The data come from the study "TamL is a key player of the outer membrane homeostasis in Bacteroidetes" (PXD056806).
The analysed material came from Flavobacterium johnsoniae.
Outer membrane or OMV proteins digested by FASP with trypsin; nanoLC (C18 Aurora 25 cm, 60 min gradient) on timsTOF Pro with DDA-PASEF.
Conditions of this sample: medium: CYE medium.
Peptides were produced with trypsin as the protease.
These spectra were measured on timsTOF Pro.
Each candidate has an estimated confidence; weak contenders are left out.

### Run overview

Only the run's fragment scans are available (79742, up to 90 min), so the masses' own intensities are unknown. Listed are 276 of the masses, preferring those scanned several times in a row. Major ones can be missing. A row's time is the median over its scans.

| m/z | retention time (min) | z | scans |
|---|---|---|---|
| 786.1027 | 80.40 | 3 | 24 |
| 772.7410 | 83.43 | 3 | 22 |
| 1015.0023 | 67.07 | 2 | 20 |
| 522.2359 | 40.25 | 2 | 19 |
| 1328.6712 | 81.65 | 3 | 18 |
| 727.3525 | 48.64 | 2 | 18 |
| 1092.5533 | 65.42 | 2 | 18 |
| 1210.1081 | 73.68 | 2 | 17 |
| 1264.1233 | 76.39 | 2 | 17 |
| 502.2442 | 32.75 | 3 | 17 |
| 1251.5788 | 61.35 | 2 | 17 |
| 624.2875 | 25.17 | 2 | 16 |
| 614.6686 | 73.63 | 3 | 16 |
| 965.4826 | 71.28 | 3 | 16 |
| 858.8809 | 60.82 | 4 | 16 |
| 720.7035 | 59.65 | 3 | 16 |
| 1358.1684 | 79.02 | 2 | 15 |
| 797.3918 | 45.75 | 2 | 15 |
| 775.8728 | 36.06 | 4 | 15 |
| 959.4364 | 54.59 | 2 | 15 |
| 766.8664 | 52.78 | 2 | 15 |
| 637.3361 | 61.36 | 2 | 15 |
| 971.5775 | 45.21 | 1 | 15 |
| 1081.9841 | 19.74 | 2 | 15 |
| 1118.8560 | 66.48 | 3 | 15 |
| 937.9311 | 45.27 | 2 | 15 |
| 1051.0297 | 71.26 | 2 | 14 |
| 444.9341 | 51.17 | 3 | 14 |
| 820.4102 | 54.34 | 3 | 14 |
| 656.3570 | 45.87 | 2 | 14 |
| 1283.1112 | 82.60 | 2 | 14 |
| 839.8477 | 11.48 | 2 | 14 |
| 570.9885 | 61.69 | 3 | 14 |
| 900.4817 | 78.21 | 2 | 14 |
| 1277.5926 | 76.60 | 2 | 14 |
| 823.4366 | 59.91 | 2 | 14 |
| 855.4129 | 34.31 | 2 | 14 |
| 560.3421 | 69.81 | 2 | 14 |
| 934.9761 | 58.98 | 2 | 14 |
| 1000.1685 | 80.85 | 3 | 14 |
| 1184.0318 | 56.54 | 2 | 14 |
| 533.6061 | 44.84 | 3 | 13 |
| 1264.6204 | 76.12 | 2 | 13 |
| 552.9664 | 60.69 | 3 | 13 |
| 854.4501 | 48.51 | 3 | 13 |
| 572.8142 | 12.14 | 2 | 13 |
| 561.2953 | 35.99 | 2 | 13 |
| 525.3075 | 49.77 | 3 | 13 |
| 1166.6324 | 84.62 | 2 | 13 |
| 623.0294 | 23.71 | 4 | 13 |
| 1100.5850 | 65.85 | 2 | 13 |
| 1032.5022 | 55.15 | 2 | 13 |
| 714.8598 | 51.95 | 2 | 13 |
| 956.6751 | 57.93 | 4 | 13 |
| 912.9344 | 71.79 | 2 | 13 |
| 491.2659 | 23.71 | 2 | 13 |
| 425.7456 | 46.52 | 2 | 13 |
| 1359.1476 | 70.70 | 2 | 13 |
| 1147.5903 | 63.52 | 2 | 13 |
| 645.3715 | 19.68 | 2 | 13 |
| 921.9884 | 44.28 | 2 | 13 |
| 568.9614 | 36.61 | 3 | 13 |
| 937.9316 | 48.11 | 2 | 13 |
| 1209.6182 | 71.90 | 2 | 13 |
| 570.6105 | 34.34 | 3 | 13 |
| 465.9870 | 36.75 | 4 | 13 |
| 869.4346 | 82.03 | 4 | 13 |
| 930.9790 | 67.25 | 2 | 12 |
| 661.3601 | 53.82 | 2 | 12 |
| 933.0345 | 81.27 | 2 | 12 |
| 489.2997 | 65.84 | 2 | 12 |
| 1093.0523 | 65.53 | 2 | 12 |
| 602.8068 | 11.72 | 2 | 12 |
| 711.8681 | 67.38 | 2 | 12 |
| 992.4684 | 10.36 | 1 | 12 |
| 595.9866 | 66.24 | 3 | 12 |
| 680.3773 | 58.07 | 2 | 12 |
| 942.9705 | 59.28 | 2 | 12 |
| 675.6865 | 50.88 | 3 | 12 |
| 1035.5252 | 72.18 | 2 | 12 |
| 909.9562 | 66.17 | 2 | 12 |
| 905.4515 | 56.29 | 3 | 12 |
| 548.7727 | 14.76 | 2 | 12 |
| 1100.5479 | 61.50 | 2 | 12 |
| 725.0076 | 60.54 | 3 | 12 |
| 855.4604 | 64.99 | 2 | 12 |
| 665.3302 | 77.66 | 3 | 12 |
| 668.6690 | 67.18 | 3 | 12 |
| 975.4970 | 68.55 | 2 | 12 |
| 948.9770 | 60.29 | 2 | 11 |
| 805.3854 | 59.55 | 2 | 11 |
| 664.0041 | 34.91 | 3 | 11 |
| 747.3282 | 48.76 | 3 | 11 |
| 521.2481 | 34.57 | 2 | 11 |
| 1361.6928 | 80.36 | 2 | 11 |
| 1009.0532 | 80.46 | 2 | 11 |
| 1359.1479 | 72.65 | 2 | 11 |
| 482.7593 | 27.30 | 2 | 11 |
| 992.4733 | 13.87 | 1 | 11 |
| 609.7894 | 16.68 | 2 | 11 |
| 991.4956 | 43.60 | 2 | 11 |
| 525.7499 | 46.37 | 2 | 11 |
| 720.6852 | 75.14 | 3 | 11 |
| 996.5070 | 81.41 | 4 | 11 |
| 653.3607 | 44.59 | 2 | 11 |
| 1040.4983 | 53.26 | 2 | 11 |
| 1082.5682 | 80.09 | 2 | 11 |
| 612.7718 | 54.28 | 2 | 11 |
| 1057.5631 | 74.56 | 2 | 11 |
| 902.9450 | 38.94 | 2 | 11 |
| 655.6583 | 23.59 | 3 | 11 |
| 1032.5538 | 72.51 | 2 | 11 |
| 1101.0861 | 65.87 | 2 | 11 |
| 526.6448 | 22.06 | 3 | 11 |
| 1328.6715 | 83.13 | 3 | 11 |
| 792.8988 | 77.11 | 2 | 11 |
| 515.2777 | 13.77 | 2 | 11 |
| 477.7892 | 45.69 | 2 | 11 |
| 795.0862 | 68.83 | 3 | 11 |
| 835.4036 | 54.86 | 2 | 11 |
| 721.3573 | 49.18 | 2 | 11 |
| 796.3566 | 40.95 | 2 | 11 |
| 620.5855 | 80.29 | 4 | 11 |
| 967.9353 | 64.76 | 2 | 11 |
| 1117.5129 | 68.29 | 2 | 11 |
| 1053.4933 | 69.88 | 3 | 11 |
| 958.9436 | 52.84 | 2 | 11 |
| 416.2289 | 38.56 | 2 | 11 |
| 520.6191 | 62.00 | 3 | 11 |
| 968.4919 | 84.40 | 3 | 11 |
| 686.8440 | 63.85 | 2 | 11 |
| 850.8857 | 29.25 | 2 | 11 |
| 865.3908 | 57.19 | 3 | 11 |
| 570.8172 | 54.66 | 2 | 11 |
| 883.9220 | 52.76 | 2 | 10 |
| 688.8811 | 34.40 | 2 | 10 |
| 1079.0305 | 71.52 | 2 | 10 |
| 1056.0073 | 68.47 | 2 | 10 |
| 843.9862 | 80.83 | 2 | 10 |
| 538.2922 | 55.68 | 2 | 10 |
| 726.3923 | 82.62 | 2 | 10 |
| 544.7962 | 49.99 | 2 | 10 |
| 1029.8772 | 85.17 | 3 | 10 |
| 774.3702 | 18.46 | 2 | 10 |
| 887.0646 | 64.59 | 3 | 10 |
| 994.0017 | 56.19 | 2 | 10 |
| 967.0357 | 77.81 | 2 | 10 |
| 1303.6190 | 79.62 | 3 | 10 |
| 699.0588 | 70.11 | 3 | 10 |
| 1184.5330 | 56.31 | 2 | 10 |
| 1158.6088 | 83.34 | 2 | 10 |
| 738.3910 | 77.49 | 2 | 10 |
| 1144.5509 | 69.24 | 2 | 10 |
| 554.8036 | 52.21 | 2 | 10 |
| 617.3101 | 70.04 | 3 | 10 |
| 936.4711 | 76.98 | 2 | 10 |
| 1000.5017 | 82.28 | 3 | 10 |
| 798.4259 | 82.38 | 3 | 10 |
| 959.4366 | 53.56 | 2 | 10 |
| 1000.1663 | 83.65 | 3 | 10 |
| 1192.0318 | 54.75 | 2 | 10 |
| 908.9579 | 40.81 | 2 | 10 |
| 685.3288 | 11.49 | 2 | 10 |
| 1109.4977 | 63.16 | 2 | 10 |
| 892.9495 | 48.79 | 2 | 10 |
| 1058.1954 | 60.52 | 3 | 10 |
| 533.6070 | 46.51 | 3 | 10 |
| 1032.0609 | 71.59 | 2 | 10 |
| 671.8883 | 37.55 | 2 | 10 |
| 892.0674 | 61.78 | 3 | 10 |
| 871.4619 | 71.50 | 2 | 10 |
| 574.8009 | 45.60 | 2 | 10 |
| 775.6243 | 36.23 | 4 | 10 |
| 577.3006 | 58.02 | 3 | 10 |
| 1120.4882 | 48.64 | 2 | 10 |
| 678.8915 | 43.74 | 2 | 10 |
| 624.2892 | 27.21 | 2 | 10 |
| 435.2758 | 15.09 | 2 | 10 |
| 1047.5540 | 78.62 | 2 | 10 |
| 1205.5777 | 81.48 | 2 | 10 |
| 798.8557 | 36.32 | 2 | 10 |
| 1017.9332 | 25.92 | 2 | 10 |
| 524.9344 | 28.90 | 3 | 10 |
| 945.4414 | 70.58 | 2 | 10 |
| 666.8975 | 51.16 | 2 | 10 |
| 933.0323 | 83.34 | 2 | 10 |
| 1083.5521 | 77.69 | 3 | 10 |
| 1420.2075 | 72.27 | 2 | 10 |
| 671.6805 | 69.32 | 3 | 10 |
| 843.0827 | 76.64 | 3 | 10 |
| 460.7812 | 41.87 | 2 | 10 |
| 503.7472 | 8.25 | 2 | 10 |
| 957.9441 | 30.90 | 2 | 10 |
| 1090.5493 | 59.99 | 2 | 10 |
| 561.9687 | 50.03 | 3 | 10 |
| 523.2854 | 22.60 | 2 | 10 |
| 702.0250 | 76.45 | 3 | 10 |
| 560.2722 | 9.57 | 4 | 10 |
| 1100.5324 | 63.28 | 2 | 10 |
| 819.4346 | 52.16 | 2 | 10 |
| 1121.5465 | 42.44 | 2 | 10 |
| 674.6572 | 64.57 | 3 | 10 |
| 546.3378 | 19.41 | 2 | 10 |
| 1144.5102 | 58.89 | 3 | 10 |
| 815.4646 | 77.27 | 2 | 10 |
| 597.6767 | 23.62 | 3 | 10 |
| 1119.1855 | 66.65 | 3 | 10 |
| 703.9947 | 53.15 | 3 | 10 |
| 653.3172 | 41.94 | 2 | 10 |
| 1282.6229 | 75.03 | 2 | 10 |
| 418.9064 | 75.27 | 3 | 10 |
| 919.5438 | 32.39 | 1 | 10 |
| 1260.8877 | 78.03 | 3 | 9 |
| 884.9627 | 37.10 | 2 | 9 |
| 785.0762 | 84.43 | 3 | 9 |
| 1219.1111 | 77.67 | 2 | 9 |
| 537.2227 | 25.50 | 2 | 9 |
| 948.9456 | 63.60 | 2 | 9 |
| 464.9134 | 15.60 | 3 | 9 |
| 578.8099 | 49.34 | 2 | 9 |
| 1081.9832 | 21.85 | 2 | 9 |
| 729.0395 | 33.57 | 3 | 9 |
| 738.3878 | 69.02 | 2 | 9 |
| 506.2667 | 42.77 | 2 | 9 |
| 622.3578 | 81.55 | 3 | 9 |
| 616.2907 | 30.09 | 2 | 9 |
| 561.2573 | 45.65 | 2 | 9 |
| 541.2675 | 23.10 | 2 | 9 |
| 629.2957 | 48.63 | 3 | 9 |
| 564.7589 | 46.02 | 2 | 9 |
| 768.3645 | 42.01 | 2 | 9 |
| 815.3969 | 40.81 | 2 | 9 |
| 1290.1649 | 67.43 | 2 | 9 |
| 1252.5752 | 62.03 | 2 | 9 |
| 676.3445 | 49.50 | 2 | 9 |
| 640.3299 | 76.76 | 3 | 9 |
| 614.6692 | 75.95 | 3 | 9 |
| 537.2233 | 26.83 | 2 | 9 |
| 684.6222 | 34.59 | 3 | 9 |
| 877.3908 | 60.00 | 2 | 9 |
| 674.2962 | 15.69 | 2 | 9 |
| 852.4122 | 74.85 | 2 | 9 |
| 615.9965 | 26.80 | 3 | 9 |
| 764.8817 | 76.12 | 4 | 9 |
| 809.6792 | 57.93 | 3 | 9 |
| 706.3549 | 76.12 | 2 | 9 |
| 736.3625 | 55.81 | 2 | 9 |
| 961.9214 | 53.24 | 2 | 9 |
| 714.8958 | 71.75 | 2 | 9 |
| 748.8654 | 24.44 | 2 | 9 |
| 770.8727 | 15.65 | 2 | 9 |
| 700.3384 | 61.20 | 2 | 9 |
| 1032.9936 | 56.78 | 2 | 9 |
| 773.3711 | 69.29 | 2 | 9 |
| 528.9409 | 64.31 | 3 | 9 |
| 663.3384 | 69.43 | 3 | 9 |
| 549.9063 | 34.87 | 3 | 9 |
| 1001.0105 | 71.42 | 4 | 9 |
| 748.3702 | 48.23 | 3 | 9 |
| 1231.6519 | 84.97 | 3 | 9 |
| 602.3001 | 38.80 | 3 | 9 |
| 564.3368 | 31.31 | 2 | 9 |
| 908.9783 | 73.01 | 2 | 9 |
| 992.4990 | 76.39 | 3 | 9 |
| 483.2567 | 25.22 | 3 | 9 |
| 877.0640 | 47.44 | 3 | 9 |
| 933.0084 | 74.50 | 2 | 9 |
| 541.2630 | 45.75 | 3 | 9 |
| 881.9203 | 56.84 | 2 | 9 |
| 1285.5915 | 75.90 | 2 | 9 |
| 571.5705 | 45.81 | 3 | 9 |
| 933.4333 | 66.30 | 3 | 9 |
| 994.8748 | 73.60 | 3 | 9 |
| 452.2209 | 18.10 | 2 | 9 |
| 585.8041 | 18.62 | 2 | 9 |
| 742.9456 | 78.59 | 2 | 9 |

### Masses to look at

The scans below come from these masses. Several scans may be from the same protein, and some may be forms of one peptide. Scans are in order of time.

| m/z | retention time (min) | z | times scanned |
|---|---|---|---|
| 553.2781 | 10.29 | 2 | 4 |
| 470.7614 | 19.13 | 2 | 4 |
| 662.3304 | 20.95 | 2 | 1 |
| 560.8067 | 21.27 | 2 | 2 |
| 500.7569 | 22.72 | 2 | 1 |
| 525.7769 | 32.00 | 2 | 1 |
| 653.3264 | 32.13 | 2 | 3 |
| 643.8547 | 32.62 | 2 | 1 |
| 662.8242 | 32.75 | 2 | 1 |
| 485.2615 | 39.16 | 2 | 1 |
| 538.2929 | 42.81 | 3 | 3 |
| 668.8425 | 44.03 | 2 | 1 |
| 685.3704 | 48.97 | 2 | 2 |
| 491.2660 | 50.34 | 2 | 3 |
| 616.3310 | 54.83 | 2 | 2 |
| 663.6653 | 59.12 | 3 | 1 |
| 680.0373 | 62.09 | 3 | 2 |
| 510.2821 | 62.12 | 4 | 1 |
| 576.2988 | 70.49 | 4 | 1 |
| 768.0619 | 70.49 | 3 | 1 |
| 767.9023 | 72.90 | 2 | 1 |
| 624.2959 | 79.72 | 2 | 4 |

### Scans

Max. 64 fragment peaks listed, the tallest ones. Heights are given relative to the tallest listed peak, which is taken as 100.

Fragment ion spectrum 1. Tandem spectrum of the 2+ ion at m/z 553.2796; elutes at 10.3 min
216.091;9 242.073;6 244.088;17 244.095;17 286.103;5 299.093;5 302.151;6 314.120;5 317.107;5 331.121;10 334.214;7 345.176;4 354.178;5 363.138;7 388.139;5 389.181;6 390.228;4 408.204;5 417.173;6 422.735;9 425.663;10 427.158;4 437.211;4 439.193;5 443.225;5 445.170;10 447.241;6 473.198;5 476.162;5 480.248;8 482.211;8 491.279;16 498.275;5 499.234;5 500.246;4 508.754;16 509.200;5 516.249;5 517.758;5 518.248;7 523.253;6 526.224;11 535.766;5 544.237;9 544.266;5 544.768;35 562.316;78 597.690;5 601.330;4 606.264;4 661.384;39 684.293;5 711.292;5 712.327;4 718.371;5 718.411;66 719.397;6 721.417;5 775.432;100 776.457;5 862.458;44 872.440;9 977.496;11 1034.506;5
Peptide call: AGN[+0.9840]SGGVATGVSK (prob. 98%)
Peak labels: b3 (244.095), internal-GN[+0.9840]SG (317.107), b4 (331.121), internal-TGVS (345.176), b5 (388.139), y4 (390.228), a6 (417.173), y10-H2O++ (422.735), b6-H2O (427.158), b6 (445.170), y11-H2O++ (480.248), y5 (491.279), y12-H2O++ (508.754), y12++ (517.758), b7-H2O (526.224), b7 (544.237), parent-H2O++ (544.266), parent-NH3++ (544.768), y6 (562.316), y7 (661.384), y8 (718.411), y9 (775.432), y10 (862.458), y11 (977.496), y12 (1034.506)

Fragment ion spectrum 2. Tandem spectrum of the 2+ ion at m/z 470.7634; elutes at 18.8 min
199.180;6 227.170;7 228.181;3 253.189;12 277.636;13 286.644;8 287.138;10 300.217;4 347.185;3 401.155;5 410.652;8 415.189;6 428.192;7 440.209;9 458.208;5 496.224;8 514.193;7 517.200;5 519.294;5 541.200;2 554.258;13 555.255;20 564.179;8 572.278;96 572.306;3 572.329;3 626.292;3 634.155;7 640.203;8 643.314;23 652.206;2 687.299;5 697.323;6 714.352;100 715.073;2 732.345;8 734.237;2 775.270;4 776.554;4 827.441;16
Peptide call: LIAAPEGNR (prob. 99%)
Peak labels: a2 (199.180), y5-H2O++ (277.636), y5++ (286.644), y5-NH3 (555.255), y5 (572.278), y6-NH3 (626.292), y6 (643.314), y7-NH3 (697.323), y7 (714.352), y8 (827.441)

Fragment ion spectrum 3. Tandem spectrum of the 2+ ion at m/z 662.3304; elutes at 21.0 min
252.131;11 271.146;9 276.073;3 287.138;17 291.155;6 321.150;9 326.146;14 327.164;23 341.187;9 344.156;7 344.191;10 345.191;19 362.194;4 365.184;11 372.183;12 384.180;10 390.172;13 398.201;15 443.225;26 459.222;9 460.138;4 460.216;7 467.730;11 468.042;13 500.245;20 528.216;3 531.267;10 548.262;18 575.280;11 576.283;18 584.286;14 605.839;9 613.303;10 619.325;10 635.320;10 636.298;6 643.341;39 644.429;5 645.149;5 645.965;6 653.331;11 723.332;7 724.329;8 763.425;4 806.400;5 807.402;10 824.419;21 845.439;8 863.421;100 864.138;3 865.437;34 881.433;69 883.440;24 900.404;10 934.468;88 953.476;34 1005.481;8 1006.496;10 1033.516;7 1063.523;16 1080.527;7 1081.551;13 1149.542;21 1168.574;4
Peptide call: GVSGAAGYIADNTK (prob. 90%)
Peak labels: y3-H2O (344.191), b5 (372.183), b6 (443.225), y4-H2O (459.222), y9-H2O++ (467.730), b7 (500.245), y5 (548.262), y12-H2O++ (575.280), y12++ (584.286), y6-H2O (643.341), parent-H2O++ (653.331), y7-H2O (806.400), y7 (824.419), y8-H2O (863.421), y8 (881.433), y9-H2O (934.468), y10-H2O (1005.481), y10-NH3 (1006.496), y11 (1080.527), y12-H2O (1149.542)

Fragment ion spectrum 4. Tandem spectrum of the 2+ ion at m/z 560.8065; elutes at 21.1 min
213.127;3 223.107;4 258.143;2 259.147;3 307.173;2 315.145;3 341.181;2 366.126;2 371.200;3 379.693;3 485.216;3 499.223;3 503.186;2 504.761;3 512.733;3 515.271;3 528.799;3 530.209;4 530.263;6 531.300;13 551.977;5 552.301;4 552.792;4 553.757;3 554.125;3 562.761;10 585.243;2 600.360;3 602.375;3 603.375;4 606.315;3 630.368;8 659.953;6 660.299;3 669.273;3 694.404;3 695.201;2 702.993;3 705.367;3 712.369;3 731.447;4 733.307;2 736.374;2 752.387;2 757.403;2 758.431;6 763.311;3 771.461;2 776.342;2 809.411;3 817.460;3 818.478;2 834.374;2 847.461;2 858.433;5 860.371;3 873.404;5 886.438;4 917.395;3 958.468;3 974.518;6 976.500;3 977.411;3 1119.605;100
Peptide call: RINFVQSEK (prob. 90%)
Peak labels: y2-H2O (258.143), b5-NH3++ (307.173), b6-NH3++ (371.200), b4 (531.300), parent-NH3++ (552.301), a5 (602.375), b5 (630.368), b6 (758.431), b8 (974.518)

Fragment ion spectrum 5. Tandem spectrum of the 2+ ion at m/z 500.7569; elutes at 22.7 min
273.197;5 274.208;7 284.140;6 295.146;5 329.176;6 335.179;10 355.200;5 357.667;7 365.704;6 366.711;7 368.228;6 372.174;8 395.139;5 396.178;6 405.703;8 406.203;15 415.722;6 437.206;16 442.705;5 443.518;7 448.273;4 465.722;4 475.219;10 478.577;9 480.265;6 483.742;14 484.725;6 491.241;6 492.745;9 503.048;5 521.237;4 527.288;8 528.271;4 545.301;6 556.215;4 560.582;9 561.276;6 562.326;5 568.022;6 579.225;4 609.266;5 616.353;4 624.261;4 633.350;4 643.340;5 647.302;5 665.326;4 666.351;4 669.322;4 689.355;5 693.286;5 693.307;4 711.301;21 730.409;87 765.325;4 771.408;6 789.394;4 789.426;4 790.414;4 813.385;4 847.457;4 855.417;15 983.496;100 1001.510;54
Peptide call: unidentified

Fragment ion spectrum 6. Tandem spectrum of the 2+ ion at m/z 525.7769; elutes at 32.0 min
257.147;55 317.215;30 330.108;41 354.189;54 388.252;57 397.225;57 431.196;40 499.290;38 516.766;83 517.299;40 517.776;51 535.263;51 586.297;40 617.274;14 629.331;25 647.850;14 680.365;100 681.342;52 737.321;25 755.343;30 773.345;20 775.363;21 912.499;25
Peptide call: QELYEAGIK (prob. 99%)
Peak labels: y3 (317.215), y4 (388.252), y7++ (397.225), y5-H2O (499.290), parent-H2O++ (516.766), y5 (517.299), y6 (680.365), b7-H2O (773.345)

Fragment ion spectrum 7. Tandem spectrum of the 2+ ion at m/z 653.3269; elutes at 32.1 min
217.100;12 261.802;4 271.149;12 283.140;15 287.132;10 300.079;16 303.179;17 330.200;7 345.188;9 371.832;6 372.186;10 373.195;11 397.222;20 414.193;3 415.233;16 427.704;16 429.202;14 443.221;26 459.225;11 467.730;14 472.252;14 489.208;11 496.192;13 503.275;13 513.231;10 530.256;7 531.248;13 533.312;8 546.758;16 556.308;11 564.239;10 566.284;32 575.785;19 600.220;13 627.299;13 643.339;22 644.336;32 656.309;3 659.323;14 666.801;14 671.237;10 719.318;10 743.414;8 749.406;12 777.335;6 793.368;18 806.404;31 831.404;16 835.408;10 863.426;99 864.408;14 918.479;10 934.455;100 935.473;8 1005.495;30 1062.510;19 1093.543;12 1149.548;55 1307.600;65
Relative to scan 3, this peptide measures about 18.01 Da lighter. Recurring here: that scan's b5 and b6. Shifted by that mass: that scan's y5 to 530.256, y7 to 806.404, y8 to 863.426, y11 to 1062.510.
Peptide call: GVSGAAGYIADNT[-18.0106]K (prob. 55%) or GVSGAAGYIAD[-18.0106]NTK (prob. 30%)
Localization is not certain.
Peak labels, taking the likeliest candidate: b4-H2O (283.140), internal-SGAA (287.132), b5 (372.186), b6 (443.221), y4 (459.225), y9++ (467.730), y5-NH3 (513.231), y5 (530.256), y12-H2O++ (566.284), y6 (643.339), y7 (806.404), y8 (863.426), y9 (934.455), y10 (1005.495), y11 (1062.510), y12 (1149.548)

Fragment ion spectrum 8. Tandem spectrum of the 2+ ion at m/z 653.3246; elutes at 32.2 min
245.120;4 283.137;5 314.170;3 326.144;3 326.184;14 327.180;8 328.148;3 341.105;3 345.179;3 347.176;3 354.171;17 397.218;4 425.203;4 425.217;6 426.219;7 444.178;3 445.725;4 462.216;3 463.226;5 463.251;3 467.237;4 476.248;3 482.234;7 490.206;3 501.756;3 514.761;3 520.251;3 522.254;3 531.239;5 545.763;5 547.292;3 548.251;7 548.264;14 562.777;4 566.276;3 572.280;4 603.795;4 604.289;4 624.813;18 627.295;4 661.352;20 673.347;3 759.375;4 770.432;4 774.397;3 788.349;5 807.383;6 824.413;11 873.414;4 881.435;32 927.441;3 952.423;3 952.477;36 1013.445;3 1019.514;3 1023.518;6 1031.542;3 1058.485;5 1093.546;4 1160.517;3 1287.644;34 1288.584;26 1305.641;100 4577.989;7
Compared with scan 3, this peptide measures about 18.01 Da lighter. Shared peaks include that scan's y5, y7 and y8. Moved by the same mass: scan 3's b5 to 354.171, b6 to 425.217, b7 to 482.234.
Peptide call: GVS[-18.0106]GAAGYIADNTK (prob. 85%) or other (prob. 15%)
Peak labels: b4 (283.137), a5 (326.184), y3-NH3 (345.179), b5 (354.171), a6 (397.218), b6 (425.217), b7 (482.234), y5-NH3 (531.239), y5 (548.264), y12-H2O++ (566.276), y13++ (624.813), b8-H2O (627.295), y6 (661.352), y7-NH3 (807.383), y7 (824.413), y8 (881.435), y9 (952.477), y10 (1023.518), b12 (1058.485), parent (1305.641)

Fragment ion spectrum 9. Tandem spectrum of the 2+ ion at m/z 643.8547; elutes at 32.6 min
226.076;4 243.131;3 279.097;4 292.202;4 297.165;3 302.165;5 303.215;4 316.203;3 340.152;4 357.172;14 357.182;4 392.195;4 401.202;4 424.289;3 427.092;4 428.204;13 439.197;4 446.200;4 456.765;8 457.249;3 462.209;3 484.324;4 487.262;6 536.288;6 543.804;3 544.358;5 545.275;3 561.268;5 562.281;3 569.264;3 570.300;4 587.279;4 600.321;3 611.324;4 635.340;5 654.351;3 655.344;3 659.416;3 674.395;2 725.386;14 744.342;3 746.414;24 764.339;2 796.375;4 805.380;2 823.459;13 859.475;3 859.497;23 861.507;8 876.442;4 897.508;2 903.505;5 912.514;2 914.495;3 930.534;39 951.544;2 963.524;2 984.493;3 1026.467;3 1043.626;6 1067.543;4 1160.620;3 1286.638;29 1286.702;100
Peptide call: NEIAISDQLRK (prob. 99%)
Peak labels: y2 (303.215), b3-NH3 (340.152), b3 (357.172), y8-H2O++ (456.765), y4 (544.358), b10-NH3++ (562.281), parent-NH3++ (635.340), y6 (746.414), y7 (859.497), y8-H2O (912.514), y8 (930.534), b9 (984.493), y9 (1043.626), parent (1286.702)

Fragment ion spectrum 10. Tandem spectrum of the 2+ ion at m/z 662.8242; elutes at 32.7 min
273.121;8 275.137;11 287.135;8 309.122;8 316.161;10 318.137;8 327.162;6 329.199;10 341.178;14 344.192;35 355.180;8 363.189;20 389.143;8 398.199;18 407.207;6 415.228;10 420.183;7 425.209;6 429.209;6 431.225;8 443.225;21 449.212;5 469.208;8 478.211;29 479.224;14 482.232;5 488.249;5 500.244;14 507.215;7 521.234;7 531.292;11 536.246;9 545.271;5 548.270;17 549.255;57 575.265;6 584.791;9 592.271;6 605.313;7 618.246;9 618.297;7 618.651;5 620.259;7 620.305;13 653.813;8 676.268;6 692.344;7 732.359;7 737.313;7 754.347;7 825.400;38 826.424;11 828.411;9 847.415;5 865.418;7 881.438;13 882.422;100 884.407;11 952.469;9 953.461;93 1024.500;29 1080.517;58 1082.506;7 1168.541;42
Relative to scan 3, the neutral mass is about 0.99 Da heavier. Recurring here: that scan's b6 and b7. Moved by the same mass: that scan's y5 to 549.255, y7 to 825.400, y8 to 882.422.
Peptide call: GVSGAAGYIADN[+0.9840]TK (prob. 95%)
Peak labels: internal-SGAA (287.135), y3 (363.189), a6 (415.228), b6-H2O (425.209), b6 (443.225), y4 (478.211), b7-H2O (482.232), b7 (500.244), y5 (549.255), parent-H2O++ (653.813), y7 (825.400), b10 (847.415), y8 (882.422), y9 (953.461), y10 (1024.500), y12 (1168.541)

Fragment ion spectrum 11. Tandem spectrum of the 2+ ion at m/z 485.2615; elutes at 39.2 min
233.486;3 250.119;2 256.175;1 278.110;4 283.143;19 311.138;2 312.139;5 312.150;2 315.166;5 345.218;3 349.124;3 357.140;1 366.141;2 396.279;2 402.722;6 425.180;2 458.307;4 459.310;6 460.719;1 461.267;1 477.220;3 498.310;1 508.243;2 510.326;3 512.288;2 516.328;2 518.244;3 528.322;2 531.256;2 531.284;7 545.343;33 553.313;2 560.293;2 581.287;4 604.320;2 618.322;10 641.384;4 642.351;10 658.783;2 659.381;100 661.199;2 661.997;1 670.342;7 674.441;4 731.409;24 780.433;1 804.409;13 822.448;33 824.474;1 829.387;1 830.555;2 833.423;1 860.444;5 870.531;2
Peptide call: FYNSLAVR (prob. 99%)
Peak labels: y2-H2O (256.175), a2 (283.143), b2 (311.138), internal-NSL (315.166), y7-H2O++ (402.722), b3 (425.180), y4 (458.307), y5 (545.343), y6-NH3 (642.351), y6 (659.381), y7 (822.448)

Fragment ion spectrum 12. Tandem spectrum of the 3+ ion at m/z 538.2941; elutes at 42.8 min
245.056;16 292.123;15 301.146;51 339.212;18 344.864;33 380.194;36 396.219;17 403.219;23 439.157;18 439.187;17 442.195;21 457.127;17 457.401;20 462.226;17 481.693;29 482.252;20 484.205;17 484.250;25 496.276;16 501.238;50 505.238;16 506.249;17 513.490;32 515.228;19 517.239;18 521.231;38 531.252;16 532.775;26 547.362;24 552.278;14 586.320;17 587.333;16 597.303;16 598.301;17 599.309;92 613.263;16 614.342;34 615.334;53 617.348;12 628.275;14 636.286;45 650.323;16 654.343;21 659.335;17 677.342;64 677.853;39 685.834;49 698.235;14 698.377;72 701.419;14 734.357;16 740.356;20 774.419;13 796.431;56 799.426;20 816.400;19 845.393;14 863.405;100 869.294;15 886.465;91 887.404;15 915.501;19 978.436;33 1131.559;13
Peptide call: SREQLISTVSHDLK (prob. 90%)
Peak labels: b4-NH3 (484.205), b4 (501.238), b5-NH3 (597.303), y5 (599.309), b12++ (677.342), y6 (698.377), b7-H2O (796.431), y7 (799.426), y8 (886.465), b8 (915.501)

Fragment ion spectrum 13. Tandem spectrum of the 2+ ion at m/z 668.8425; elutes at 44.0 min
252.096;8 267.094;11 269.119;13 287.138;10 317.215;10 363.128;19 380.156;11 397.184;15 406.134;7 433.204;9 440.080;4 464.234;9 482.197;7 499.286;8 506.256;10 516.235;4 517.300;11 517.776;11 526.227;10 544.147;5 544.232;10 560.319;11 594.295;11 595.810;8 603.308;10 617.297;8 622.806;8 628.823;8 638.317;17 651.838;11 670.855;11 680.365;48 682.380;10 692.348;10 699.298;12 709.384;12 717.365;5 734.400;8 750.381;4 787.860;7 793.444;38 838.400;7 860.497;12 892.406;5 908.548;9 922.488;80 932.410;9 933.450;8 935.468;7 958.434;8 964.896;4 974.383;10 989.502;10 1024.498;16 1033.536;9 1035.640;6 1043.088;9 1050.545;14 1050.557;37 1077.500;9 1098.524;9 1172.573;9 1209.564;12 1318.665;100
Relative to scan 6, the neutral mass is about 286.13 Da heavier. Shared peaks include that scan's y3, y5 and y6.
Peptide call: GGTAQELYEAGIK (prob. 99%)
Peak labels: b4 (287.138), y3 (317.215), b5-H2O (397.184), y5-H2O (499.286), y5 (517.300), b6-H2O (526.227), b6 (544.232), y11-NH3++ (603.308), y6 (680.365), y7 (793.444), y8 (922.488), b9-NH3 (932.410), y9-NH3 (1033.536), y9 (1050.545), b11 (1077.500), b12-H2O (1172.573)

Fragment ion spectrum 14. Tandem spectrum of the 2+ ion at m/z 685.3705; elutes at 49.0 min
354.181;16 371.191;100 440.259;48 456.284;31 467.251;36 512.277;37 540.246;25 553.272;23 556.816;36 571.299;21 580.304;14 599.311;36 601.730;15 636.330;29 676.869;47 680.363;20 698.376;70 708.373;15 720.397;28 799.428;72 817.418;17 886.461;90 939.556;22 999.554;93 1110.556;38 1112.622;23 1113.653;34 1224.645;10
Relative to scan 12, the neutral mass is about 243.13 Da lighter. Recurring here: scan 12's y5, y6, y7 and y8.
Peptide call: EQLISTVSHDLK (prob. 99%)
Peak labels: b3 (371.191), b4-NH3 (467.251), y4 (512.277), y10++ (556.816), b5 (571.299), y5 (599.311), y6-H2O (680.363), y6 (698.376), y7 (799.428), y8 (886.461), y9 (999.554), b10 (1110.556), y10 (1112.622)

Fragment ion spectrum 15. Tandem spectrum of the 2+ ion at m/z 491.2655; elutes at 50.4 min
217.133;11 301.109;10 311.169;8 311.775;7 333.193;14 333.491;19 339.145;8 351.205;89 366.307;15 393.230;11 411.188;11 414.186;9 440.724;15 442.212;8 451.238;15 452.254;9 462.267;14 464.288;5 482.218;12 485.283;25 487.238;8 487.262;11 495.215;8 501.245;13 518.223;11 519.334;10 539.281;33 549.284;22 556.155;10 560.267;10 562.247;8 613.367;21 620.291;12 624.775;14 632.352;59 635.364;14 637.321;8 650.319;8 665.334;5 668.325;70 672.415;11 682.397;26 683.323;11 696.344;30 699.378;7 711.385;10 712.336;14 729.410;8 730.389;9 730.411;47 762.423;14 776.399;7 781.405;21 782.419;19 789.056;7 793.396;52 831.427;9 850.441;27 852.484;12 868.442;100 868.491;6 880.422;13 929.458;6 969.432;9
Peptide call: ISLESTFGK (prob. 99%)
Peak labels: y3-H2O (333.193), y3 (351.205), y4 (452.254), y5 (539.281), y6-H2O (650.319), y6 (668.325), y7 (781.405), y8-H2O (850.441), y8 (868.442)

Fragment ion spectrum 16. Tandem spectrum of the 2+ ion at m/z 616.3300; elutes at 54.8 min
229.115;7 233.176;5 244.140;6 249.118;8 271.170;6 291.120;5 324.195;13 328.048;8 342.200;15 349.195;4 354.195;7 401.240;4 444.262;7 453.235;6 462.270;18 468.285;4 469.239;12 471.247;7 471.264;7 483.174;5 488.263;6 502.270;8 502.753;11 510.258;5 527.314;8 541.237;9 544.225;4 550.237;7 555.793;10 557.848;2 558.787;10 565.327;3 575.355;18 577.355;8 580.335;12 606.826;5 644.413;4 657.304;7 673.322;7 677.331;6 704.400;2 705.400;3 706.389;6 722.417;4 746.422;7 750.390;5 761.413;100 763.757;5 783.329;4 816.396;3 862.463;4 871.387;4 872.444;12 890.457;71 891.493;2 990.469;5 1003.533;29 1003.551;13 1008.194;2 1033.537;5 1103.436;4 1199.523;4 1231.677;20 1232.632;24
Peptide call: EVIEGELSSLR (prob. 99%)
Peak labels: b2 (229.115), b3-H2O (324.195), b3 (342.200), internal-LSSL (401.240), y4-H2O (444.262), b4-H2O (453.235), y4 (462.270), b4 (471.247), y9++ (502.270), b5-H2O (510.258), y5 (575.355), b6 (657.304), y6 (704.400), y7 (761.413), y8-H2O (872.444), y8 (890.457), y9 (1003.533)

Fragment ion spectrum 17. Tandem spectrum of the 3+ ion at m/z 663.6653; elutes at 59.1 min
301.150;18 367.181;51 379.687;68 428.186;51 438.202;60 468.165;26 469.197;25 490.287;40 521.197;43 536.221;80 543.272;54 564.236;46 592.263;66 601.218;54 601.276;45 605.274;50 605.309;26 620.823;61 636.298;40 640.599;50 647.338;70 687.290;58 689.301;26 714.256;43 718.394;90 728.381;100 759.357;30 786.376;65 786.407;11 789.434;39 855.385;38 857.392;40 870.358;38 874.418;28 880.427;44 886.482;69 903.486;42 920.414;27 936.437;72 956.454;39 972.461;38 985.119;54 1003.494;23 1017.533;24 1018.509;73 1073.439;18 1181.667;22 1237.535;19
Peptide call: NKAEDEVSVNNAIDEITK (prob. 90%)
Peak labels: internal-SVN (301.150), y4 (490.287), b11-NH3++ (592.263), y5 (605.309), b12++ (636.298), b6 (687.290), y6 (718.394), b7 (786.376), y7 (789.434), b8-H2O (855.385), y8 (903.486), b9 (972.461), y9 (1017.533)

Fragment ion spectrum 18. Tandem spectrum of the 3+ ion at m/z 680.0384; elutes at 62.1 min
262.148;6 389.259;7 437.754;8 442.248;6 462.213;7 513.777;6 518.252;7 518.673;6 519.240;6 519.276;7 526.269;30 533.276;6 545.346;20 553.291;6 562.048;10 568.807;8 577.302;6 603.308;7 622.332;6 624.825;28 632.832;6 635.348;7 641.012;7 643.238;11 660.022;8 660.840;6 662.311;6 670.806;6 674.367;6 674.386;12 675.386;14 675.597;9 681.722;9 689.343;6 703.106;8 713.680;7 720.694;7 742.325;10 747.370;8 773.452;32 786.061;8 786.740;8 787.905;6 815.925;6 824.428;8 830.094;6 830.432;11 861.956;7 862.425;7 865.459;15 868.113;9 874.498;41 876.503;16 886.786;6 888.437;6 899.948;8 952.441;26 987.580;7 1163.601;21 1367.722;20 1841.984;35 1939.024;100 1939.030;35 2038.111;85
Peptide call: VPLVFDHNEITVEEIKR (prob. 99%)
Peak labels: y7++ (437.754), b9++ (526.269), y4 (545.346), b11-NH3++ (624.825), parent-NH3+++ (674.367), y5 (674.386), y6 (773.452), y7 (874.498), y8 (987.580), y11 (1367.722), y15 (1841.984), y16 (1939.030), parent (2038.111)

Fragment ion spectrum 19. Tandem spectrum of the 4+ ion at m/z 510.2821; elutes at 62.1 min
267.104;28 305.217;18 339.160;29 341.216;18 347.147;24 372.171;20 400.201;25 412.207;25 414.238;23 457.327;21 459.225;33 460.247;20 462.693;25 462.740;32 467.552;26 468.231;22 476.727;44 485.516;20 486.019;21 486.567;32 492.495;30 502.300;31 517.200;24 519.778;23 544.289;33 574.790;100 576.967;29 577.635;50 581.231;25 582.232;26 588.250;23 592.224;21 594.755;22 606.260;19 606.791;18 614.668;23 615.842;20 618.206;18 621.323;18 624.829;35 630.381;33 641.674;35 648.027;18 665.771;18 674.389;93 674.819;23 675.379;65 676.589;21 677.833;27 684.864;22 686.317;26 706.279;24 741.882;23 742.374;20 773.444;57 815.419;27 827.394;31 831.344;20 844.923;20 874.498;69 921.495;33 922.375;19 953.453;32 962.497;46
Same neutral mass as scan 18, at another charge and at about the same time. Shared peaks include that scan's y5, y6 and y7.
Peptide call: VPLVFDHNEITVEEIKR (prob. 99%)
Peak labels: y16++++ (485.516), y14+++ (576.967), y15+++ (614.668), y10++ (615.842), b11-NH3++ (624.829), y5 (674.389), y12++ (741.882), y6 (773.444), y13++ (815.419), y7 (874.498), y15++ (921.495)

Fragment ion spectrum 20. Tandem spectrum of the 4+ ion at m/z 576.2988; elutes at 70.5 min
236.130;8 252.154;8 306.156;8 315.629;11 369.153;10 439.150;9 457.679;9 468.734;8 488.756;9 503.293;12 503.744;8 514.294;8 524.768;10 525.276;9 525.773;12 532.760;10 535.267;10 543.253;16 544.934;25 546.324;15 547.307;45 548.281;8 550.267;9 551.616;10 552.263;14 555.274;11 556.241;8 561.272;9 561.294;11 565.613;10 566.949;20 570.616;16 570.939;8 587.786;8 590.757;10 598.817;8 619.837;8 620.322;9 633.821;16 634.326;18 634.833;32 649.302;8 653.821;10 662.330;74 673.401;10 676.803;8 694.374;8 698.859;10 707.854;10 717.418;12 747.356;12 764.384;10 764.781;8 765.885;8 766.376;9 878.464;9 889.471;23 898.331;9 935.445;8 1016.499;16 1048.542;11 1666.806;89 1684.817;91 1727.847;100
Peptide call: IHSPNKEELFAFNLDSDVVK (prob. 90%)
Peak labels: b9++ (524.768), y5 (547.307), b11++ (633.821), b11++ 13C (634.326), y6 (662.330), b12-NH3++ (698.859), b13++ (764.384), y8 (889.471), b8 (935.445), b9 (1048.542)

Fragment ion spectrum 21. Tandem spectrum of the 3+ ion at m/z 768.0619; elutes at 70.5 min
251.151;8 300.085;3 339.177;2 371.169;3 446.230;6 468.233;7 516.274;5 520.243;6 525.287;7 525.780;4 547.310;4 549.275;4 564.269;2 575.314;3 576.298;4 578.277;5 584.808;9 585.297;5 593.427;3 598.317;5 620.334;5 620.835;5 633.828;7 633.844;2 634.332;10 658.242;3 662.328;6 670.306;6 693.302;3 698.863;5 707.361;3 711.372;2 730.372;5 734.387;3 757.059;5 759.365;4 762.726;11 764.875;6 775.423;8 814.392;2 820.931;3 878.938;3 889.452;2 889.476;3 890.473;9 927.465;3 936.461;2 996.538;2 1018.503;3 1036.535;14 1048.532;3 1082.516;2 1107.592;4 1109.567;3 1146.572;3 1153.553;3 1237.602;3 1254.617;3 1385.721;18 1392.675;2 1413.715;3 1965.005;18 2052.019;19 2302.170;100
The same neutral mass as scan 20, in a different charge state and at about the same time. The peaks in common include that scan's b9, b11++, y5, y6 and y8.
Peptide call: IHSPNKEELFAFNLDSDVVK (prob. 99%)
Peak labels: b2 (251.151), b8++ (468.233), y5 (547.310), b5 (549.275), b10++ (598.317), b11++ (633.828), b11++ 13C (634.332), y6 (662.328), b12++ (707.361), internal-PNKEEL (711.372), y19+++ (730.372), y7 (775.423), b14++ (820.931), y8 (889.452), y9-H2O (1018.503), y9 (1036.535), b9 (1048.532), y11-NH3 (1237.602), y11 (1254.617), a12 (1385.721), b12 (1413.715), y17 (1965.005), y18 (2052.019), parent (2302.170)

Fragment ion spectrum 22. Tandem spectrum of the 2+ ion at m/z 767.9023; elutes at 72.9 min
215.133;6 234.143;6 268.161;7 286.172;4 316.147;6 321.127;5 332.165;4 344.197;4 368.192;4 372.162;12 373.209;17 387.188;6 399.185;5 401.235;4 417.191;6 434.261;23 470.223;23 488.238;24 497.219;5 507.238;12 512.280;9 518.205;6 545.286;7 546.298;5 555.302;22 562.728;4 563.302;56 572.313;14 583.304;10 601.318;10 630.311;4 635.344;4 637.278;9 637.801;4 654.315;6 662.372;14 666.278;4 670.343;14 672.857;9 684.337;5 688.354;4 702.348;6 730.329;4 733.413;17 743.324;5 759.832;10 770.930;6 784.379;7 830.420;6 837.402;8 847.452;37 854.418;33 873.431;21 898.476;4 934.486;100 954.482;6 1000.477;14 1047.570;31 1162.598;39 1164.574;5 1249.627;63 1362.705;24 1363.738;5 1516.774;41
Peptide call: ATISDLSNAVESLSK (prob. 99%)
Peak labels: y2 (234.143), b3-H2O (268.161), b3 (286.172), b4 (373.209), internal-AVES (387.188), y4 (434.261), b5-H2O (470.223), b5 (488.238), y5-H2O (545.286), y5 (563.302), b6-H2O (583.304), b6 (601.318), y6 (662.372), b7-H2O (670.343), y13-H2O++ (672.857), b7 (688.354), y7 (733.413), b8-H2O (784.379), y8-NH3 (830.420), y8 (847.452), b9 (873.431), y9 (934.486), b10-H2O (954.482), y10 (1047.570), y11 (1162.598), y12 (1249.627), y13 (1362.705)

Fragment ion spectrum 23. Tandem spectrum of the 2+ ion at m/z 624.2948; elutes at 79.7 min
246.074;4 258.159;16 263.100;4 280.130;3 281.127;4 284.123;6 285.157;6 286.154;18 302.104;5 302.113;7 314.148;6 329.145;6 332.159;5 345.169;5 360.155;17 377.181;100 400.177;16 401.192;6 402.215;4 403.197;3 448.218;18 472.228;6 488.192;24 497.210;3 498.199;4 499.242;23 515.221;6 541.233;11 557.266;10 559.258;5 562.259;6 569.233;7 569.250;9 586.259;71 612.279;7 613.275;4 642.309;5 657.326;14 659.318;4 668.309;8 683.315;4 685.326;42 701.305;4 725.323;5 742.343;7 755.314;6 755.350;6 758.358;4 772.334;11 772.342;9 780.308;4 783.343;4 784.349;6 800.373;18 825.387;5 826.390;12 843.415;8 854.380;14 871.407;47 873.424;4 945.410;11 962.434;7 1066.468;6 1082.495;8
Peptide call: VWWDVNAPNF (prob. 99%)
Peak labels: a2 (258.159), y2-NH3 (263.100), y2 (280.130), internal-VNA (285.157), b2 (286.154), internal-WD (302.113), internal-DVN (329.145), y3-NH3 (360.155), y3 (377.181), y4 (448.218), b3 (472.228), internal-WWD (488.192), internal-WDVN (515.221), y5 (562.259), b4-H2O (569.250), b5-H2O (668.309), b6-NH3 (783.343), b6 (800.373), a7 (843.415), b7-NH3 (854.380), b7 (871.407), y8-NH3 (945.410), y8 (962.434), b9 (1082.495)

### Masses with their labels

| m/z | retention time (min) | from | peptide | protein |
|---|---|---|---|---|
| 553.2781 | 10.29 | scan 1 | AGN[+0.9840]SGGVATGVSK | RagB/SusD domain protein (A5FB66) |
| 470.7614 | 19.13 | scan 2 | LIAAPEGNR | D-3-phosphoglycerate dehydrogenase (A0A1M5R7Q5) |
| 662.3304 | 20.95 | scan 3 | GVSGAAGYIADNTK | RagB/SusD domain protein (A5FB66) |
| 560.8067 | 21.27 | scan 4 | RINFVQSEK | RagB/SusD domain protein (A5FB66) |
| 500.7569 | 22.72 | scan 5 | no label | - |
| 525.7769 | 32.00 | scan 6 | QELYEAGIK | RagB/SusD domain protein (A5FB66) |
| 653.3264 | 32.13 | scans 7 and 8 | GVS[-18.0106]GAAGYIADNTK | RagB/SusD domain protein (A5FB66) |
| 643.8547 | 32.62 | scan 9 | NEIAISDQLRK | histidine kinase (A5FM98) |
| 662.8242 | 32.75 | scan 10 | GVSGAAGYIADN[+0.9840]TK | RagB/SusD domain protein (A5FB66) |
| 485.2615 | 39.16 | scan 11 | FYNSLAVR | T9SS C-terminal target domain-containing protein (A0A1M6PPE8) |
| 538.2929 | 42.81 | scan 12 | SREQLISTVSHDLK | histidine kinase (A5FM98) |
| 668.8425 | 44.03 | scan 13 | GGTAQELYEAGIK | RagB/SusD domain protein (A5FB66) |
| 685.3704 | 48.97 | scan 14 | EQLISTVSHDLK | histidine kinase (A5FM98) |
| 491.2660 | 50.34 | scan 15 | ISLESTFGK | histidine kinase (A5FM98) |
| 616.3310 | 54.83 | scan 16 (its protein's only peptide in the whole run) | EVIEGELSSLR | nhaA2 (rests on one peptide) |
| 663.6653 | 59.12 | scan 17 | NKAEDEVSVNNAIDEITK | histidine kinase (A5FM98) |
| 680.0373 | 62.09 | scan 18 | VPLVFDHNEITVEEIKR | histidine kinase (A5FM98) |
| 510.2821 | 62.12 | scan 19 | VPLVFDHNEITVEEIKR | histidine kinase (A5FM98) |
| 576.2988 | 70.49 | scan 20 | IHSPNKEELFAFNLDSDVVK | Cof-like hydrolase (A0A1M5VXY7) |
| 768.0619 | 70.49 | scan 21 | IHSPNKEELFAFNLDSDVVK | Cof-like hydrolase (A0A1M5VXY7) |
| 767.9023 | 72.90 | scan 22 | ATISDLSNAVESLSK | Enoyl-CoA hydratase/isomerase (A5FLF7) |
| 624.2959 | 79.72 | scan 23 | VWWDVNAPNF | RagB/SusD domain protein (A5FB66) |

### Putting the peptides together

- Scans 1, 3, 4, 6, 7, 8, 10, 13 and 23: 6 peptides of RagB/SusD domain protein (Fjoh_4558, A5FB66). These scans cover residues 368-380, 387-400, 485-506 and 517-526 of its 526 residues.
- Scans 9, 12, 14, 15, 17, 18 and 19: 6 peptides of histidine kinase (Fjoh_0637, A5FM98). These scans cover residues 132-149, 236-246, 322-335, 527-535 and 543-559 of its 813 residues.